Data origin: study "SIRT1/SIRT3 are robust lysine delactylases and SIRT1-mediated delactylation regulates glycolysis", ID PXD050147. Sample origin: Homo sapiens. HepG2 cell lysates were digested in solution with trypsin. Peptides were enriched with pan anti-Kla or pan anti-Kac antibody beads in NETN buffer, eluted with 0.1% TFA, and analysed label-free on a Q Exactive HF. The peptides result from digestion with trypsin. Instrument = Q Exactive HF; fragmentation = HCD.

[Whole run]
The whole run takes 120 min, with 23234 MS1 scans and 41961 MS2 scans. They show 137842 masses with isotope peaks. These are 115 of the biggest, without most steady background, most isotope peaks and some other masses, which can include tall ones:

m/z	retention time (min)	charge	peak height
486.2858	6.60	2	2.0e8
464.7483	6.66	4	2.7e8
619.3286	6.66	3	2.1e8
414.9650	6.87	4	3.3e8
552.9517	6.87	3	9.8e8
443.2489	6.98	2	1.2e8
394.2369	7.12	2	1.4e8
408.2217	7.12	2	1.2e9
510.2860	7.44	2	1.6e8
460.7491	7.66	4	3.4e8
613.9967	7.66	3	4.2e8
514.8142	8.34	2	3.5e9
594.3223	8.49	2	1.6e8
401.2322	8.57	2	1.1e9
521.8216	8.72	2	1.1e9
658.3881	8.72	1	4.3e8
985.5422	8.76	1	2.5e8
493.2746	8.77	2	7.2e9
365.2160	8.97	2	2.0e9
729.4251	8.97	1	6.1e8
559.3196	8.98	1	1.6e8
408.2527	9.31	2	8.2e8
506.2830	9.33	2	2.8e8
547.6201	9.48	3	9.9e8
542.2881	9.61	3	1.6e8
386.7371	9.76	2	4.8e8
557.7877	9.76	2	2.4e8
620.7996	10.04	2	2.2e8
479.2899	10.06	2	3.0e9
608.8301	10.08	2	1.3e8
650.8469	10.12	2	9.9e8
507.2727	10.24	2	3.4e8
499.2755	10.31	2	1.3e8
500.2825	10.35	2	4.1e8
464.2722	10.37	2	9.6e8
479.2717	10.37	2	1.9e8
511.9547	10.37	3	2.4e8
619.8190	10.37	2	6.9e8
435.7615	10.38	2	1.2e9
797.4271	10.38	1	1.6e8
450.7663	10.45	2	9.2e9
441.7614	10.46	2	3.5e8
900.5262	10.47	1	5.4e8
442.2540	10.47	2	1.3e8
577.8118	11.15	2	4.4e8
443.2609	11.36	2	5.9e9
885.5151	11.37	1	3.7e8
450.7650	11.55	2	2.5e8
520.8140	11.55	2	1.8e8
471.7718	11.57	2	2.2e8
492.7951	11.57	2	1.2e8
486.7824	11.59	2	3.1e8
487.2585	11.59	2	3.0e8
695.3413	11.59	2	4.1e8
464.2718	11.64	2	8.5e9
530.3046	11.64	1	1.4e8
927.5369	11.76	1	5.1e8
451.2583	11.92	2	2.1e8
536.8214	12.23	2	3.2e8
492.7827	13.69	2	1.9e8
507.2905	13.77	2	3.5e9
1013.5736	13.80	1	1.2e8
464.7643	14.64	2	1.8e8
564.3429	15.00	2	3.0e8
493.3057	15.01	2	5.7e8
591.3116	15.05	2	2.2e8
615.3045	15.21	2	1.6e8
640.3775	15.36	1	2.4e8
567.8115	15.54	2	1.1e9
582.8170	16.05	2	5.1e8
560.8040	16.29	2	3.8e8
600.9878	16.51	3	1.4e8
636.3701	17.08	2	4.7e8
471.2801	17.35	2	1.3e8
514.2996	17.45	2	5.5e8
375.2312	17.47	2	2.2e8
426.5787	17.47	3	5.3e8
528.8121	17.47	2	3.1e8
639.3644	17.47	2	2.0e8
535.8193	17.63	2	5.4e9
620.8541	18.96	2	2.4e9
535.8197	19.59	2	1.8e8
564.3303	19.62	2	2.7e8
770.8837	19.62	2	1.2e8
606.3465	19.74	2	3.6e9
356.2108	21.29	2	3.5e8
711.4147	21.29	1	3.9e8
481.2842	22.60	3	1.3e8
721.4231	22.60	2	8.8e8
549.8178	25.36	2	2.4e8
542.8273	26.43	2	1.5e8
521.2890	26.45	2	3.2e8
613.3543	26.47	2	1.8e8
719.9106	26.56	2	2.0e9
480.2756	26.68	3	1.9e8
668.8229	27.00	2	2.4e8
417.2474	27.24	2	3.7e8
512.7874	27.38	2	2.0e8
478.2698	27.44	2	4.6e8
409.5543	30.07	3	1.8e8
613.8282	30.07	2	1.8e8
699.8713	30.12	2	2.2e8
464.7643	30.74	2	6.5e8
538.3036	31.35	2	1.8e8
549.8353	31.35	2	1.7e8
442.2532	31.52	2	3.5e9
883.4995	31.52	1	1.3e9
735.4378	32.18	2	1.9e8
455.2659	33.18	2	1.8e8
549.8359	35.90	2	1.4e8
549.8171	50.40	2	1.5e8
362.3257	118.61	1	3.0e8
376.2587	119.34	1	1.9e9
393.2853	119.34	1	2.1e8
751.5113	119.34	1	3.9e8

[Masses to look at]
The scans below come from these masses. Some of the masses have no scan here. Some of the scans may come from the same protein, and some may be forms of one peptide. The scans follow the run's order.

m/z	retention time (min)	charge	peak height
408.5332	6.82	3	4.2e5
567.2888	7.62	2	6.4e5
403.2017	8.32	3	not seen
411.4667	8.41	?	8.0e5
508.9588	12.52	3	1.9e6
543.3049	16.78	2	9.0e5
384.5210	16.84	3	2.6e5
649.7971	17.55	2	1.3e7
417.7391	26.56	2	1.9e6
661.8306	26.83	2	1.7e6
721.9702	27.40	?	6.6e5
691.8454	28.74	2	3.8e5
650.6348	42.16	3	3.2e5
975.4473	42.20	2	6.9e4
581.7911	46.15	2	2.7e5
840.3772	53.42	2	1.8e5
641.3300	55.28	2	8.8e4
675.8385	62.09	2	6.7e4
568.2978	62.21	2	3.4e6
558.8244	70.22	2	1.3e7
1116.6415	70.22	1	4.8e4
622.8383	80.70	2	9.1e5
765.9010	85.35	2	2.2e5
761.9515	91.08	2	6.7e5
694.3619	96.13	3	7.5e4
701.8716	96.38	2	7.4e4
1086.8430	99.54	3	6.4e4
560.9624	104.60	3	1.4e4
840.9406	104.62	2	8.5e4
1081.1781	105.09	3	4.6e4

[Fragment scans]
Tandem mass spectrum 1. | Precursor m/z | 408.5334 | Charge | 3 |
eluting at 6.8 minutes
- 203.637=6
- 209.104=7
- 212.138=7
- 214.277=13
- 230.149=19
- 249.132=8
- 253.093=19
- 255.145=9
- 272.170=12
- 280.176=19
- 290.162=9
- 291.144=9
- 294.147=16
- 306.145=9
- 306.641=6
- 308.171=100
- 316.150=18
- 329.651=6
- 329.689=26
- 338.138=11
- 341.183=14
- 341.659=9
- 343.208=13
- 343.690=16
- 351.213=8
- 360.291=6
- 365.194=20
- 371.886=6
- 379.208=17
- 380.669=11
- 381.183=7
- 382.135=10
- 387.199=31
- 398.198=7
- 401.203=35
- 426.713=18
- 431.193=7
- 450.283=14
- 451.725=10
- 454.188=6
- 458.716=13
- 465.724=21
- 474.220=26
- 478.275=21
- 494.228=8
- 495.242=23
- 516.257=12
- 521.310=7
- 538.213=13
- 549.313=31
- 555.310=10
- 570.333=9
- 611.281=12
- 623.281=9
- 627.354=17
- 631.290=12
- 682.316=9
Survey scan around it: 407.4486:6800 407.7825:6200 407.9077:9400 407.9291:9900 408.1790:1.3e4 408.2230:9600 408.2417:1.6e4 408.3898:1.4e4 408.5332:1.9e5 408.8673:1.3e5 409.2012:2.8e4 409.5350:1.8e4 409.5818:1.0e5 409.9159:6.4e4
Annotation: 294.147 is y2+, 538.213 is y4+, 338.138 is y5++, 458.716 is y8++, 306.145 is y8+++, 308.171 is b2+, 365.194 is b3+, 478.275 is b4+, 549.313 is b5+, 343.690 is b6++, 401.203 is b7++, 465.724 is b8++, 230.149 is y2-CH4SO+, 474.220 is y4-CH4SO+, 611.281 is y5-CH4SO+, 682.316 is y6-CH4SO+, 426.713 is y8-CH4SO++, 290.162 is b2-H2O+, 291.144 is b2-NH3+, 280.176 is a2+, 450.283 is a4+, 387.199 is p-CH4SO+++, 379.208 is int HGLA, 382.135 is int HDE
Top hit: K(+42.01)HGLAHDEM(+15.99)K (prob. 98%)
Protein: Thyroid hormone receptor-associated protein 3 (THRAP3, Q9Y2W1)

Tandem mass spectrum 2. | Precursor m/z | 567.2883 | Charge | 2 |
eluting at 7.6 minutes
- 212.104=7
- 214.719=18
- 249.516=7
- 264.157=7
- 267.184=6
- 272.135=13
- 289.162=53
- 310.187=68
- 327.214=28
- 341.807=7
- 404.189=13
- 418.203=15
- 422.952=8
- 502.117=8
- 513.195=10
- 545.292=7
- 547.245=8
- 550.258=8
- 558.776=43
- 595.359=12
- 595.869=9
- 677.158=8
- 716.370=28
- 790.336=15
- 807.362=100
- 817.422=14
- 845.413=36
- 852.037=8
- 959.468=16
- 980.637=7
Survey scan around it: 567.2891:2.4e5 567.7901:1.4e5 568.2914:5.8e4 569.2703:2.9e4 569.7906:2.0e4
Annotation: 289.162 is y2+, 418.203 is y3+, 547.245 is y4+, 807.362 is y6+, 404.189 is y6++, 327.214 is b2+, 716.370 is b5+, 845.413 is b6+, 959.468 is b7+, 272.135 is y2-NH3+, 790.336 is y6-NH3+, 310.187 is b2-NH3+, 817.422 is a6+, 558.776 is p-NH3++
Top hit: K(+42.01)RPYEENR (prob. 65%); else (+42.01)-KRPYEENR (prob. 20%)
The fragments leave the site open.
Protein: Heterogeneous nuclear ribonucleoprotein U-like protein 1 (HNRNPUL1, Q9BUJ2)

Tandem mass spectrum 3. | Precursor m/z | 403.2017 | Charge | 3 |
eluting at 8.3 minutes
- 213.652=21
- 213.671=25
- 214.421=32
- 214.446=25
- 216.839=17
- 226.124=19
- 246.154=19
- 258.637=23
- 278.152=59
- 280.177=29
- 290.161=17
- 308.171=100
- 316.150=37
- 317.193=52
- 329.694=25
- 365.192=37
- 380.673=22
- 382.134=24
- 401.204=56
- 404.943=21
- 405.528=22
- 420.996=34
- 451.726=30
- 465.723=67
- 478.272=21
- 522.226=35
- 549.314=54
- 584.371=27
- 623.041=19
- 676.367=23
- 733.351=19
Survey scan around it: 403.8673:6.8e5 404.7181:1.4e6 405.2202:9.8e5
Relative to scan 1, the neutral mass is about 16.00 Da lighter. Recurring here: scan 1's b2+, b3+, b4+, b5+, b7++ and b8++. Moved by the same mass: that scan's y2+ to 278.152, y4+ to 522.226.
Annotation: 278.152 is y2+, 522.226 is y4+, 308.171 is b2+, 365.192 is b3+, 478.272 is b4+, 549.314 is b5+, 401.204 is b7++, 465.723 is b8++, 290.161 is b2-H2O+, 280.177 is a2+, 382.134 is int HDE
Top hit: K(+42.01)HGLAHDEMK (prob. 98%)
Protein: Thyroid hormone receptor-associated protein 3 (THRAP3, Q9Y2W1)

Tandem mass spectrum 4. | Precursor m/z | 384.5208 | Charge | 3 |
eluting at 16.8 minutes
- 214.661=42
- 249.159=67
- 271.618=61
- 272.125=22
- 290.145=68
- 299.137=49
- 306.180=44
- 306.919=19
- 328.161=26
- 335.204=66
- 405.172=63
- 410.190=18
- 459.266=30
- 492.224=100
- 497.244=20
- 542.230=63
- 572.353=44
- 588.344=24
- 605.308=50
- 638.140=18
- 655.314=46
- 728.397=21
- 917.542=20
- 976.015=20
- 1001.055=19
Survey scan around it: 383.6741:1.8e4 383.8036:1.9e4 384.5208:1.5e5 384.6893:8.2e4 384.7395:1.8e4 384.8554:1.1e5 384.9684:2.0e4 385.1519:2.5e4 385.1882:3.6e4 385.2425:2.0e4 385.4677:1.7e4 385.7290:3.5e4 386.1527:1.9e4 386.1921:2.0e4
Annotation: 290.145 is y2+, 405.172 is y3+, 542.230 is y4+, 271.618 is y4++, 655.314 is y5+, 328.161 is y5++, 306.180 is a2+
Top hit: K(+42.01)YYLHDDR (prob. 99%)
Protein: Thyroid hormone receptor-associated protein 3 (THRAP3, Q9Y2W1)

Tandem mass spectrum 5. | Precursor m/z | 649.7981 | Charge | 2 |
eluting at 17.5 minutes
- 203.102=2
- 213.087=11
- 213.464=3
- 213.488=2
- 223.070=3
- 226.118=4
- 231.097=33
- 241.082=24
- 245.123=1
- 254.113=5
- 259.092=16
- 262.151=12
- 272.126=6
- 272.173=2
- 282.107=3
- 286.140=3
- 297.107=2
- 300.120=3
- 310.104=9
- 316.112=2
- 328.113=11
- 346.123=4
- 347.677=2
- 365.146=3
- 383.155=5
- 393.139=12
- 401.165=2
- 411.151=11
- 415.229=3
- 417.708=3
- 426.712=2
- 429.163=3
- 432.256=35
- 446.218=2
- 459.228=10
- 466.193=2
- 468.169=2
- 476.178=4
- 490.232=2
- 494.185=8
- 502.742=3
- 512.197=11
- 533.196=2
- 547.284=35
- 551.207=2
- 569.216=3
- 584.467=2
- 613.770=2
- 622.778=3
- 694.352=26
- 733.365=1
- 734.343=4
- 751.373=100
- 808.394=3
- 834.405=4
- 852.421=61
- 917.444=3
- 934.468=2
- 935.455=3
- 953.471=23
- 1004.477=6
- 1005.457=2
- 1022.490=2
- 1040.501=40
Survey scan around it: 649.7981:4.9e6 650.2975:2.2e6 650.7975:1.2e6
Annotation: 262.151 is y2+, 432.256 is y3+, 547.284 is y4+, 694.352 is y5+, 347.677 is y5++, 751.373 is y6+, 852.421 is y7+, 426.712 is y7++, 953.471 is y8+, 1040.501 is y9+, 259.092 is b2+, 346.123 is b3+, 245.123 is y2-NH3+, 415.229 is y3-NH3+, 733.365 is y6-H2O+, 734.343 is y6-NH3+, 834.405 is y7-H2O+, 417.708 is y7-H2O++, 935.455 is y8-H2O+, 1022.490 is y9-H2O+, 241.082 is b2-H2O+, 328.113 is b3-H2O+, 429.163 is b4-H2O+, 231.097 is a2+, 203.102 is int TT, 286.140 is int DK(+42.01), 490.232 is int GFDK(+42.01)
Top hit: EESTTGFDK(+42.01)SR (prob. 99%)
Protein: Thyroid hormone receptor-associated protein 3 (THRAP3, Q9Y2W1)

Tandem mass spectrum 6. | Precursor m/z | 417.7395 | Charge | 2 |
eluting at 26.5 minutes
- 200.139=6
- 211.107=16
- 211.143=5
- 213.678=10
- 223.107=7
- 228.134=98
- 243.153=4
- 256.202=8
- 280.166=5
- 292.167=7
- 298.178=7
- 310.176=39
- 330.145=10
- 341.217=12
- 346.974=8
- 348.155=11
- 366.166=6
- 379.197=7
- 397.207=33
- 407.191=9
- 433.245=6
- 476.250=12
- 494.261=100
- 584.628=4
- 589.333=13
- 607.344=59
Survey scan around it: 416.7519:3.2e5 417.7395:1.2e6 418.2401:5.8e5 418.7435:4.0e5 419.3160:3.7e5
Annotation: 310.176 is y2+, 397.207 is y3+, 494.261 is y4+, 607.344 is y5+, 228.134 is b2+, 341.217 is b3+, 292.167 is y2-H2O+, 379.197 is y3-H2O+, 476.250 is y4-H2O+, 589.333 is y5-H2O+, 211.107 is b2-NH3+, 200.139 is a2+, 211.143 is int LP, 280.166 is int LPS-H2O, 298.178 is int LPS, 330.145 is int PSY-H2O, 348.155 is int PSY
Top hit: GK(+42.01)LPSYK (prob. 95%)
Protein: Cleavage stimulation factor subunit 3 (CSTF3, Q12996)

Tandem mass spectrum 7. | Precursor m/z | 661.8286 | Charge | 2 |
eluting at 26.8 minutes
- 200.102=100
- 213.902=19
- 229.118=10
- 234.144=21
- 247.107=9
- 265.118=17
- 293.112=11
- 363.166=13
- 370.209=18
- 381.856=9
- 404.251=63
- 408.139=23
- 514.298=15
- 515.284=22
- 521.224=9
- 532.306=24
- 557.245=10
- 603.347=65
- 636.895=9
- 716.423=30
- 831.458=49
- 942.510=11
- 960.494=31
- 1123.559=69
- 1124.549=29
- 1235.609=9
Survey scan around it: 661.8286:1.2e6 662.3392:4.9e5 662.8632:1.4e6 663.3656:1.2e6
Annotation: 234.144 is y2+, 404.251 is y3+, 532.306 is y4+, 603.347 is y5+, 716.423 is y6+, 831.458 is y7+, 960.494 is y8+, 1123.559 is y9+, 200.102 is b2+, 363.166 is b3+, 514.298 is y4-H2O+, 515.284 is y4-NH3+, 229.118 is int DI, 265.118 is int YE-CO, 293.112 is int YE, 370.209 is int AQK(+42.01), 408.139 is int YED, 521.224 is int YEDI
Top hit: AQYEDIAQK(+42.01)SK (prob. 90%)
Protein: Keratin, type II cytoskeletal 1 (KRT1, P04264) (or a close relative), a common contaminant

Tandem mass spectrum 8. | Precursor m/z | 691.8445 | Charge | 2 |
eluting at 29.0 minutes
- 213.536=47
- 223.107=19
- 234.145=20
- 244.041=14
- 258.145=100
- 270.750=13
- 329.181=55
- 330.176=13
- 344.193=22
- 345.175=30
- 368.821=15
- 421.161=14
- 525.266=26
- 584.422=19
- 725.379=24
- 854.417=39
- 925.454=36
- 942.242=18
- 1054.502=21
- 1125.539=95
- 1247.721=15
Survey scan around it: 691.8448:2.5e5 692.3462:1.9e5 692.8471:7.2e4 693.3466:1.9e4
Annotation: 234.145 is y2+, 525.266 is y4+, 725.379 is y6+, 854.417 is y7+, 925.454 is y8+, 1054.502 is y9+, 1125.539 is y10+, 258.145 is b2+, 329.181 is b3+, 344.193 is y3-H2O+, 345.175 is y3-NH3+
Top hit: SK(+42.01)AEAESLYQSK (prob. 98%)
Protein: Keratin, type II cytoskeletal 1 (KRT1, P04264) (or a close relative), a common contaminant

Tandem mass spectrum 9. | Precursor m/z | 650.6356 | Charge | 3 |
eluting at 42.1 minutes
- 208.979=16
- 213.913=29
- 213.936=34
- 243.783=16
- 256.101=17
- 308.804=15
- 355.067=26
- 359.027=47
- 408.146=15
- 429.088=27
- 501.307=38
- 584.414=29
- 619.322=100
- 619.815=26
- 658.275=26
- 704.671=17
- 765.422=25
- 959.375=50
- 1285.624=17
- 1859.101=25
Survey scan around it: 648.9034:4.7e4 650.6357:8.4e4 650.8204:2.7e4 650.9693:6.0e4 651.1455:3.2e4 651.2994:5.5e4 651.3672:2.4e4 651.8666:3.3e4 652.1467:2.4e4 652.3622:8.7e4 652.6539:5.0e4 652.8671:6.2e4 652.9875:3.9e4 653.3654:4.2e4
Annotation: 501.307 is y4+, 765.422 is y6+, 658.275 is b5+, 959.375 is b7+
Top hit: NREEEWDPEYTPK(+42.01)SK (prob. 85%)
Protein: Thyroid hormone receptor-associated protein 3 (THRAP3, Q9Y2W1)

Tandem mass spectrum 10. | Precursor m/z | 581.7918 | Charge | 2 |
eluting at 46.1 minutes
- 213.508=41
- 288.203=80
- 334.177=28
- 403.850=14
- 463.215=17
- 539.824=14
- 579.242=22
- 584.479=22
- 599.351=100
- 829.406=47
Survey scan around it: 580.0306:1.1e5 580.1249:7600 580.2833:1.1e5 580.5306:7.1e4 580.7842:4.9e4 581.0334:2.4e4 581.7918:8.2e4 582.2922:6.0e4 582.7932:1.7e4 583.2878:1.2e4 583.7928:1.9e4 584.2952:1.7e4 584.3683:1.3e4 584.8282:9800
Annotation: 288.203 is y2+, 599.351 is y5+, 829.406 is y7+, 334.177 is b2+
Top hit: YK(+42.01)DDPVDLR (prob. 90%)
Protein: Thyroid hormone receptor-associated protein 3 (THRAP3, Q9Y2W1)

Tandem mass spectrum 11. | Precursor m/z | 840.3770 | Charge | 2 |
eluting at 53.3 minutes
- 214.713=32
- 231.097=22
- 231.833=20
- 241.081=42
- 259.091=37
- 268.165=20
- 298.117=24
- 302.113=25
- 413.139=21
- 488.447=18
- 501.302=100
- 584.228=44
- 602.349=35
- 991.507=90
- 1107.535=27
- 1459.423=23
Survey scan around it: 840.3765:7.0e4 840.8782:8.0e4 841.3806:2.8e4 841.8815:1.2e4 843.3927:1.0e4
Annotation: 501.302 is y4+, 602.349 is y5+, 991.507 is y8+, 259.091 is b2+, 241.081 is b2-H2O+, 231.097 is a2+, 268.165 is int PK(+42.01), 302.113 is int WD
Top hit: EEEWDPEYTPK(+42.01)SK (prob. 75%); else EEEWDPEYTPKSK(+42.01) (prob. 15%)
The fragments leave the site open.
Protein: Thyroid hormone receptor-associated protein 3 (THRAP3, Q9Y2W1) (or a close relative)

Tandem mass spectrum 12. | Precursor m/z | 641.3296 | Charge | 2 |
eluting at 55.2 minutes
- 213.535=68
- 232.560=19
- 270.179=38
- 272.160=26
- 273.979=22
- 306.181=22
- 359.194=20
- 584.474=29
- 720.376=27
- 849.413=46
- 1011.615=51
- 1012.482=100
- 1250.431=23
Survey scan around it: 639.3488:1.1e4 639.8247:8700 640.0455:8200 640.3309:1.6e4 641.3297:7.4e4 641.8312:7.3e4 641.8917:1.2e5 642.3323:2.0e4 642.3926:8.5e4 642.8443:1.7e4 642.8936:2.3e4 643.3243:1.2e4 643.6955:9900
Annotation: 720.376 is y6+, 849.413 is y7+, 1012.482 is y8+, 270.179 is b2+
Top hit: VK(+42.01)YETELAMR (prob. 90%)
Protein: Keratin, type I cytoskeletal 18 (KRT18, P05783) (or a close relative)

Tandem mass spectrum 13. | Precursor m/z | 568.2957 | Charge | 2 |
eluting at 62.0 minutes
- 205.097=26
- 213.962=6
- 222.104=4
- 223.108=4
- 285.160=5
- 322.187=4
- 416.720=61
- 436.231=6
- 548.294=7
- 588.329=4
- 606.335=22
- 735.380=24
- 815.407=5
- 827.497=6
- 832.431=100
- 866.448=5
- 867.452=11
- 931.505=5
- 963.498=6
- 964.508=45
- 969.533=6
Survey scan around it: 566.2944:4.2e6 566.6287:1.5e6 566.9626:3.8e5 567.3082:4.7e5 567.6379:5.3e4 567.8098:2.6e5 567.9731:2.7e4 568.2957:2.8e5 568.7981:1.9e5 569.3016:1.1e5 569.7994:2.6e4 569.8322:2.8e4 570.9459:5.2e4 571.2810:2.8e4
Annotation: 322.187 is y2+, 436.231 is y3+, 606.335 is y4+, 735.380 is y5+, 832.431 is y6+, 416.720 is y6++, 931.505 is y7+, 205.097 is b2+, 588.329 is y4-H2O+, 815.407 is y6-NH3+
Top hit: GFVPEK(+42.01)NFR (prob. 90%)
Protein: Thyroid hormone receptor-associated protein 3 (THRAP3, Q9Y2W1)

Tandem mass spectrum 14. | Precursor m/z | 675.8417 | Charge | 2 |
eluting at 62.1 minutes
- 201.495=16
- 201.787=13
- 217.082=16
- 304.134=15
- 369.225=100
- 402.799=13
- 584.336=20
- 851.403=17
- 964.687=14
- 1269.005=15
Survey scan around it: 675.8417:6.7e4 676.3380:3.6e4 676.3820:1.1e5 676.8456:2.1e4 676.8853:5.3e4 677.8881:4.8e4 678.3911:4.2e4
Annotation: 369.225 is y3+, 851.403 is y7+, 217.082 is b2+
Top hit: SEIK(+42.01)GFYDPPR (prob. 90%)
Protein: Heterogeneous nuclear ribonucleoprotein H3 (HNRNPH3, P31942)

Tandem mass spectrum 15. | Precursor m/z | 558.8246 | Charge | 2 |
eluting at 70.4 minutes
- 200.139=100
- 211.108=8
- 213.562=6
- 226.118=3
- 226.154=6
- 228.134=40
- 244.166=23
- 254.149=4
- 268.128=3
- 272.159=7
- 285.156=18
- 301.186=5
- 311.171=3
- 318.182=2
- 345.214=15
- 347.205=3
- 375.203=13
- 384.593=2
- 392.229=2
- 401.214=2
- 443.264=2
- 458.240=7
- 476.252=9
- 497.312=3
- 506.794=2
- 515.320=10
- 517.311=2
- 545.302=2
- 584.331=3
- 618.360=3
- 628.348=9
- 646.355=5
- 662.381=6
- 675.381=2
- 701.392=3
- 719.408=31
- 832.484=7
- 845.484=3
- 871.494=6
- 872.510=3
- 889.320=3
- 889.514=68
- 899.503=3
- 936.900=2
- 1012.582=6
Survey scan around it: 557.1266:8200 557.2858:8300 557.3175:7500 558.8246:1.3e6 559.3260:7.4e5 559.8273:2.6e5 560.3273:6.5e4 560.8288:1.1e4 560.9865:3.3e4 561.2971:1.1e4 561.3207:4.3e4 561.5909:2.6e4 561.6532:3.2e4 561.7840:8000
Annotation: 244.166 is y2+, 345.214 is y3+, 515.320 is y4+, 662.381 is y5+, 719.408 is y6+, 889.514 is y8+, 228.134 is b2+, 285.156 is b3+, 226.154 is y2-H2O+, 497.312 is y4-H2O+, 701.392 is y6-H2O+, 211.108 is b2-NH3+, 268.128 is b3-NH3+, 200.139 is a2+, 254.149 is int K(+42.01)T-H2O, 272.159 is int K(+42.01)T, 318.182 is int FK(+42.01), 375.203 is int GFK(+42.01), 476.252 is int GFK(+42.01)T
Top hit: NIGLGFK(+42.01)TPK (prob. 99%)
Protein: Small ribosomal subunit protein uS17 (RPS11, P62280)

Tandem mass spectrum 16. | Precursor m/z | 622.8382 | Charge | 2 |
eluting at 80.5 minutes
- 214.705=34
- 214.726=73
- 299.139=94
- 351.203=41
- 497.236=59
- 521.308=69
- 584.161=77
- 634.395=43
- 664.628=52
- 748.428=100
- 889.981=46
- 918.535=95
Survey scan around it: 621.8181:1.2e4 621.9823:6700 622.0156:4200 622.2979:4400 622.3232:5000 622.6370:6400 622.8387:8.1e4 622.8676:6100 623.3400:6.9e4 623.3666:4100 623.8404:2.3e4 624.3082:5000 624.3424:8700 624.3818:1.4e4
Annotation: 351.203 is y3+, 521.308 is y5+, 634.395 is y6+, 748.428 is y7+, 918.535 is y8+, 497.236 is b3+, 299.139 is a2+
Top hit: YYK(+42.01)NIGLGFK (prob. 99%)
Protein: Small ribosomal subunit protein uS17 (RPS11, P62280)

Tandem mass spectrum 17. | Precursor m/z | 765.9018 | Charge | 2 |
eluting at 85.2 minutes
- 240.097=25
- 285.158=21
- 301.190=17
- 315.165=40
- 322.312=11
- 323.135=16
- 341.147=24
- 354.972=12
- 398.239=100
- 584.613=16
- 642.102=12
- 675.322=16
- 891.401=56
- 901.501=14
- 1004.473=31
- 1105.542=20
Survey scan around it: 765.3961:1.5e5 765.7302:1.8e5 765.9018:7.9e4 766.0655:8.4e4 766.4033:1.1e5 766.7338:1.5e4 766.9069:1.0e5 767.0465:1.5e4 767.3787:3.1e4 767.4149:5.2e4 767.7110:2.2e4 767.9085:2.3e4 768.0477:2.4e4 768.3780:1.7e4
Annotation: 301.190 is y3+, 398.239 is y4+, 901.501 is y9+, 315.165 is b3+
Top hit: SGK(+42.01)WEGLVYAPPGK (prob. 90%)
Protein: Thyroid hormone receptor-associated protein 3 (THRAP3, Q9Y2W1)

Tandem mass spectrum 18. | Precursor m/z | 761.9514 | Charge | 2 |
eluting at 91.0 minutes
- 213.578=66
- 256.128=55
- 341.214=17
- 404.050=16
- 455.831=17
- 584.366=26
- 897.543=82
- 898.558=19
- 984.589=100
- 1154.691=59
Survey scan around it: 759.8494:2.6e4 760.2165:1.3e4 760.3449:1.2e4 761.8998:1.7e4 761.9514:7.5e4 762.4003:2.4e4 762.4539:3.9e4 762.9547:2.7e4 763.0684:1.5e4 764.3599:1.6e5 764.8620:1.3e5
Annotation: 897.543 is y8+, 984.589 is y9+, 1154.691 is y10+, 256.128 is b3+
Top hit: SPALK(+42.01)SPLQSVVVR (prob. 90%)
Protein: Thyroid hormone receptor-associated protein 3 (THRAP3, Q9Y2W1)

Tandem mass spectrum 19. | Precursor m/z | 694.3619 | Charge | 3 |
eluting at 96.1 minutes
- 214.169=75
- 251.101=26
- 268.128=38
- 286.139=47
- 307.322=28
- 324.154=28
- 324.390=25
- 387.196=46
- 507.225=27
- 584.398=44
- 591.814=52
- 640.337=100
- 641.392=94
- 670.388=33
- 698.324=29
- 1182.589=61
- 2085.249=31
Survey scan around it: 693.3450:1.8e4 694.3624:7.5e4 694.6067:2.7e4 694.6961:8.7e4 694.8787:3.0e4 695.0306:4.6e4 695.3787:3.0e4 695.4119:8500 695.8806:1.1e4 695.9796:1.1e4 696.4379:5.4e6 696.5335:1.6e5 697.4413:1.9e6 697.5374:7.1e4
Annotation: 387.196 is y3+, 670.388 is y5+, 1182.589 is y10+, 591.814 is y10++, 640.337 is y11++, 268.128 is int PTS-H2O, 286.139 is int PTS, 324.154 is int PPE
Top hit: QGAPTSFLPPEASQLK(+42.01)PDR (prob. 60%)
Protein: Heterogeneous nuclear ribonucleoprotein U-like protein 1 (HNRNPUL1, Q9BUJ2), if the peptide is right

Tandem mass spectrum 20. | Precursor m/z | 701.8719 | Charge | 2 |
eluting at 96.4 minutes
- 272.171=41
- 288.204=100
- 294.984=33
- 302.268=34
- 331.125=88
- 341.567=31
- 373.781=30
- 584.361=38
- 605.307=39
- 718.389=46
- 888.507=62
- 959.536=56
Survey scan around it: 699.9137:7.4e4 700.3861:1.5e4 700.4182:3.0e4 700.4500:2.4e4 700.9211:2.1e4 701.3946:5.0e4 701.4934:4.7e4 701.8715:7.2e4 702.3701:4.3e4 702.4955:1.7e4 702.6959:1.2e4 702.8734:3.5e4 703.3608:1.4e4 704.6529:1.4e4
Annotation: 288.204 is y2+, 605.307 is y5+, 718.389 is y6+, 888.507 is y7+, 959.536 is y8+, 331.125 is b3+
Top hit: SQDLAK(+42.01)IMADIR (prob. 99%)
Protein: Keratin, type I cytoskeletal 18 (KRT18, P05783) (or a close relative)

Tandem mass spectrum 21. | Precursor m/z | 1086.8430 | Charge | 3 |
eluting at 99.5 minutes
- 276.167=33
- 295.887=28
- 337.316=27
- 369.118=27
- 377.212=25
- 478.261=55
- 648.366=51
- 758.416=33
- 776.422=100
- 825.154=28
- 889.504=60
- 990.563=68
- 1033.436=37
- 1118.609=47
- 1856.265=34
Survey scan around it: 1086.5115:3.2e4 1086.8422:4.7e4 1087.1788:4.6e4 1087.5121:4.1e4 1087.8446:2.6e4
Annotation: 276.167 is y2+, 377.212 is y3+, 478.261 is y4+, 648.366 is y5+, 776.422 is y6+, 889.504 is y7+, 990.563 is y8+, 1118.609 is y9+, 1033.436 is b9+, 758.416 is y6-H2O+
Top hit: LLEDGEDFNLGDALDSSNSM(+15.99)QTIQK(+42.01)TTTR at M+1 (prob. 85%)
Protein: Keratin, type I cytoskeletal 18 (KRT18, P05783) (or a close relative)

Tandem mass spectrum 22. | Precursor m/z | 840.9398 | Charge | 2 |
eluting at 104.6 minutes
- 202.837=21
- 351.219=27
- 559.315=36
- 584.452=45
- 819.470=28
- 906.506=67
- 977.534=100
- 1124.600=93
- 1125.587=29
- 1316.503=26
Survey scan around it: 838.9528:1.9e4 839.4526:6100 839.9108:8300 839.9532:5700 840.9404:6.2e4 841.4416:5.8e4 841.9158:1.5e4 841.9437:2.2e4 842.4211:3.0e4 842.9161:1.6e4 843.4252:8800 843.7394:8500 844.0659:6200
Annotation: 559.315 is y4+, 819.470 is y6+, 906.506 is y7+, 977.534 is y8+, 1124.600 is y9+
Top hit: SLNNQFASFIDK(+42.01)VR (prob. 90%)
Protein: Keratin, type II cytoskeletal 1 (KRT1, P04264) (or a close relative), a common contaminant

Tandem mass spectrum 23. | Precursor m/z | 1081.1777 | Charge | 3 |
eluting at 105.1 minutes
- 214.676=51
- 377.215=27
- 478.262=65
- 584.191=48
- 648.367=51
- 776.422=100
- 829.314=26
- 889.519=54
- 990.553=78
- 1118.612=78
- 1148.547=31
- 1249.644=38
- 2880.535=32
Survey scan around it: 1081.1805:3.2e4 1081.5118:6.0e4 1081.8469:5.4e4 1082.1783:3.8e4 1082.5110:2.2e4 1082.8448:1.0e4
Annotation: 377.215 is y3+, 478.262 is y4+, 648.367 is y5+, 776.422 is y6+, 889.519 is y7+, 990.553 is y8+, 1118.612 is y9+, 1249.644 is y10+
Top hit: LLEDGEDFNLGDALDSSNSMQTIQK(+42.01)TTTR (prob. 90%)
Protein: Keratin, type I cytoskeletal 18 (KRT18, P05783) (or a close relative)

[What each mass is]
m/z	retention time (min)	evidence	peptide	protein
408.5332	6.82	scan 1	K(+42.01)HGLAHDEM(+15.99)K	THRAP3
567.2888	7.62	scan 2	K(+42.01)RPYEENR (site uncertain)	HNRNPUL1
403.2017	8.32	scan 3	K(+42.01)HGLAHDEMK	THRAP3
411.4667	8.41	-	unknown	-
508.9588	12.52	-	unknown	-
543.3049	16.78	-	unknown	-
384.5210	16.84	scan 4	K(+42.01)YYLHDDR	THRAP3
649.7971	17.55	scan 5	EESTTGFDK(+42.01)SR	THRAP3
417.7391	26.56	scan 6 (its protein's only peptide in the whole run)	GK(+42.01)LPSYK	CSTF3 (rests on one peptide)
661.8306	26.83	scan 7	AQYEDIAQK(+42.01)SK	KRT1 (or a close relative), a contaminant
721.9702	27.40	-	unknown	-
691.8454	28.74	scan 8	SK(+42.01)AEAESLYQSK	KRT1 (or a close relative), a contaminant
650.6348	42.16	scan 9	NREEEWDPEYTPK(+42.01)SK	THRAP3
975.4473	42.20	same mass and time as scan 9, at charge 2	NREEEWDPEYTPK(+42.01)SK	THRAP3
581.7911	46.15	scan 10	YK(+42.01)DDPVDLR	THRAP3
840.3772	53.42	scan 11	EEEWDPEYTPK(+42.01)SK (site uncertain)	THRAP3 (or a close relative)
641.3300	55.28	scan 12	VK(+42.01)YETELAMR	KRT18 (or a close relative)
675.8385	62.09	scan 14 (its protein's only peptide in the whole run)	SEIK(+42.01)GFYDPPR	HNRNPH3 (rests on one peptide)
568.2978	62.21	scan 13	GFVPEK(+42.01)NFR	THRAP3
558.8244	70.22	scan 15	NIGLGFK(+42.01)TPK	RPS11
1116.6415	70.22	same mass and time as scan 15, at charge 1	NIGLGFK(+42.01)TPK	RPS11
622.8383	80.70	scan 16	YYK(+42.01)NIGLGFK	RPS11
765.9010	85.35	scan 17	SGK(+42.01)WEGLVYAPPGK	THRAP3
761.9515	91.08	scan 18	SPALK(+42.01)SPLQSVVVR	THRAP3
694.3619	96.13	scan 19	QGAPTSFLPPEASQLK(+42.01)PDR (uncertain)	HNRNPUL1, if the peptide is right
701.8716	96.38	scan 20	SQDLAK(+42.01)IMADIR	KRT18 (or a close relative)
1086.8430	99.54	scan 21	LLEDGEDFNLGDALDSSNSM(+15.99)QTIQK(+42.01)TTTR at M+1	KRT18 (or a close relative)
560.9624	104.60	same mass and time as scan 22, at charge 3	SLNNQFASFIDK(+42.01)VR	KRT1 (or a close relative), a contaminant
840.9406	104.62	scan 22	SLNNQFASFIDK(+42.01)VR	KRT1 (or a close relative), a contaminant
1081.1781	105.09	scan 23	LLEDGEDFNLGDALDSSNSMQTIQK(+42.01)TTTR	KRT18 (or a close relative)

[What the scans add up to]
- Scans 1, 3, 4, 5, 9, 10, 11, 13, 17 and 18: 9 peptides of Thyroid hormone receptor-associated protein 3 (THRAP3, Q9Y2W1). These scans cover residues 248-261, 468-481, 514-522, 688-697, 710-718, 803-813 and 864-886 of its 955 residues. 1 of the peptides could also come from a close relative.
- Scans 7, 8 and 22: 3 peptides of Keratin, type II cytoskeletal 1 (KRT1, P04264), a common contaminant. These scans cover residues 186-199 and 356-376 of its 644 residues.
- Scans 12, 20, 21 and 23: 3 peptides of Keratin, type I cytoskeletal 18 (KRT18, P05783). These scans cover residues 166-175, 242-253 and 383-411 of its 430 residues.
- Scans 15 and 16: 2 peptides of Small ribosomal subunit protein uS17 (RPS11, P62280). These scans cover residues 36-48 of its 158 residues.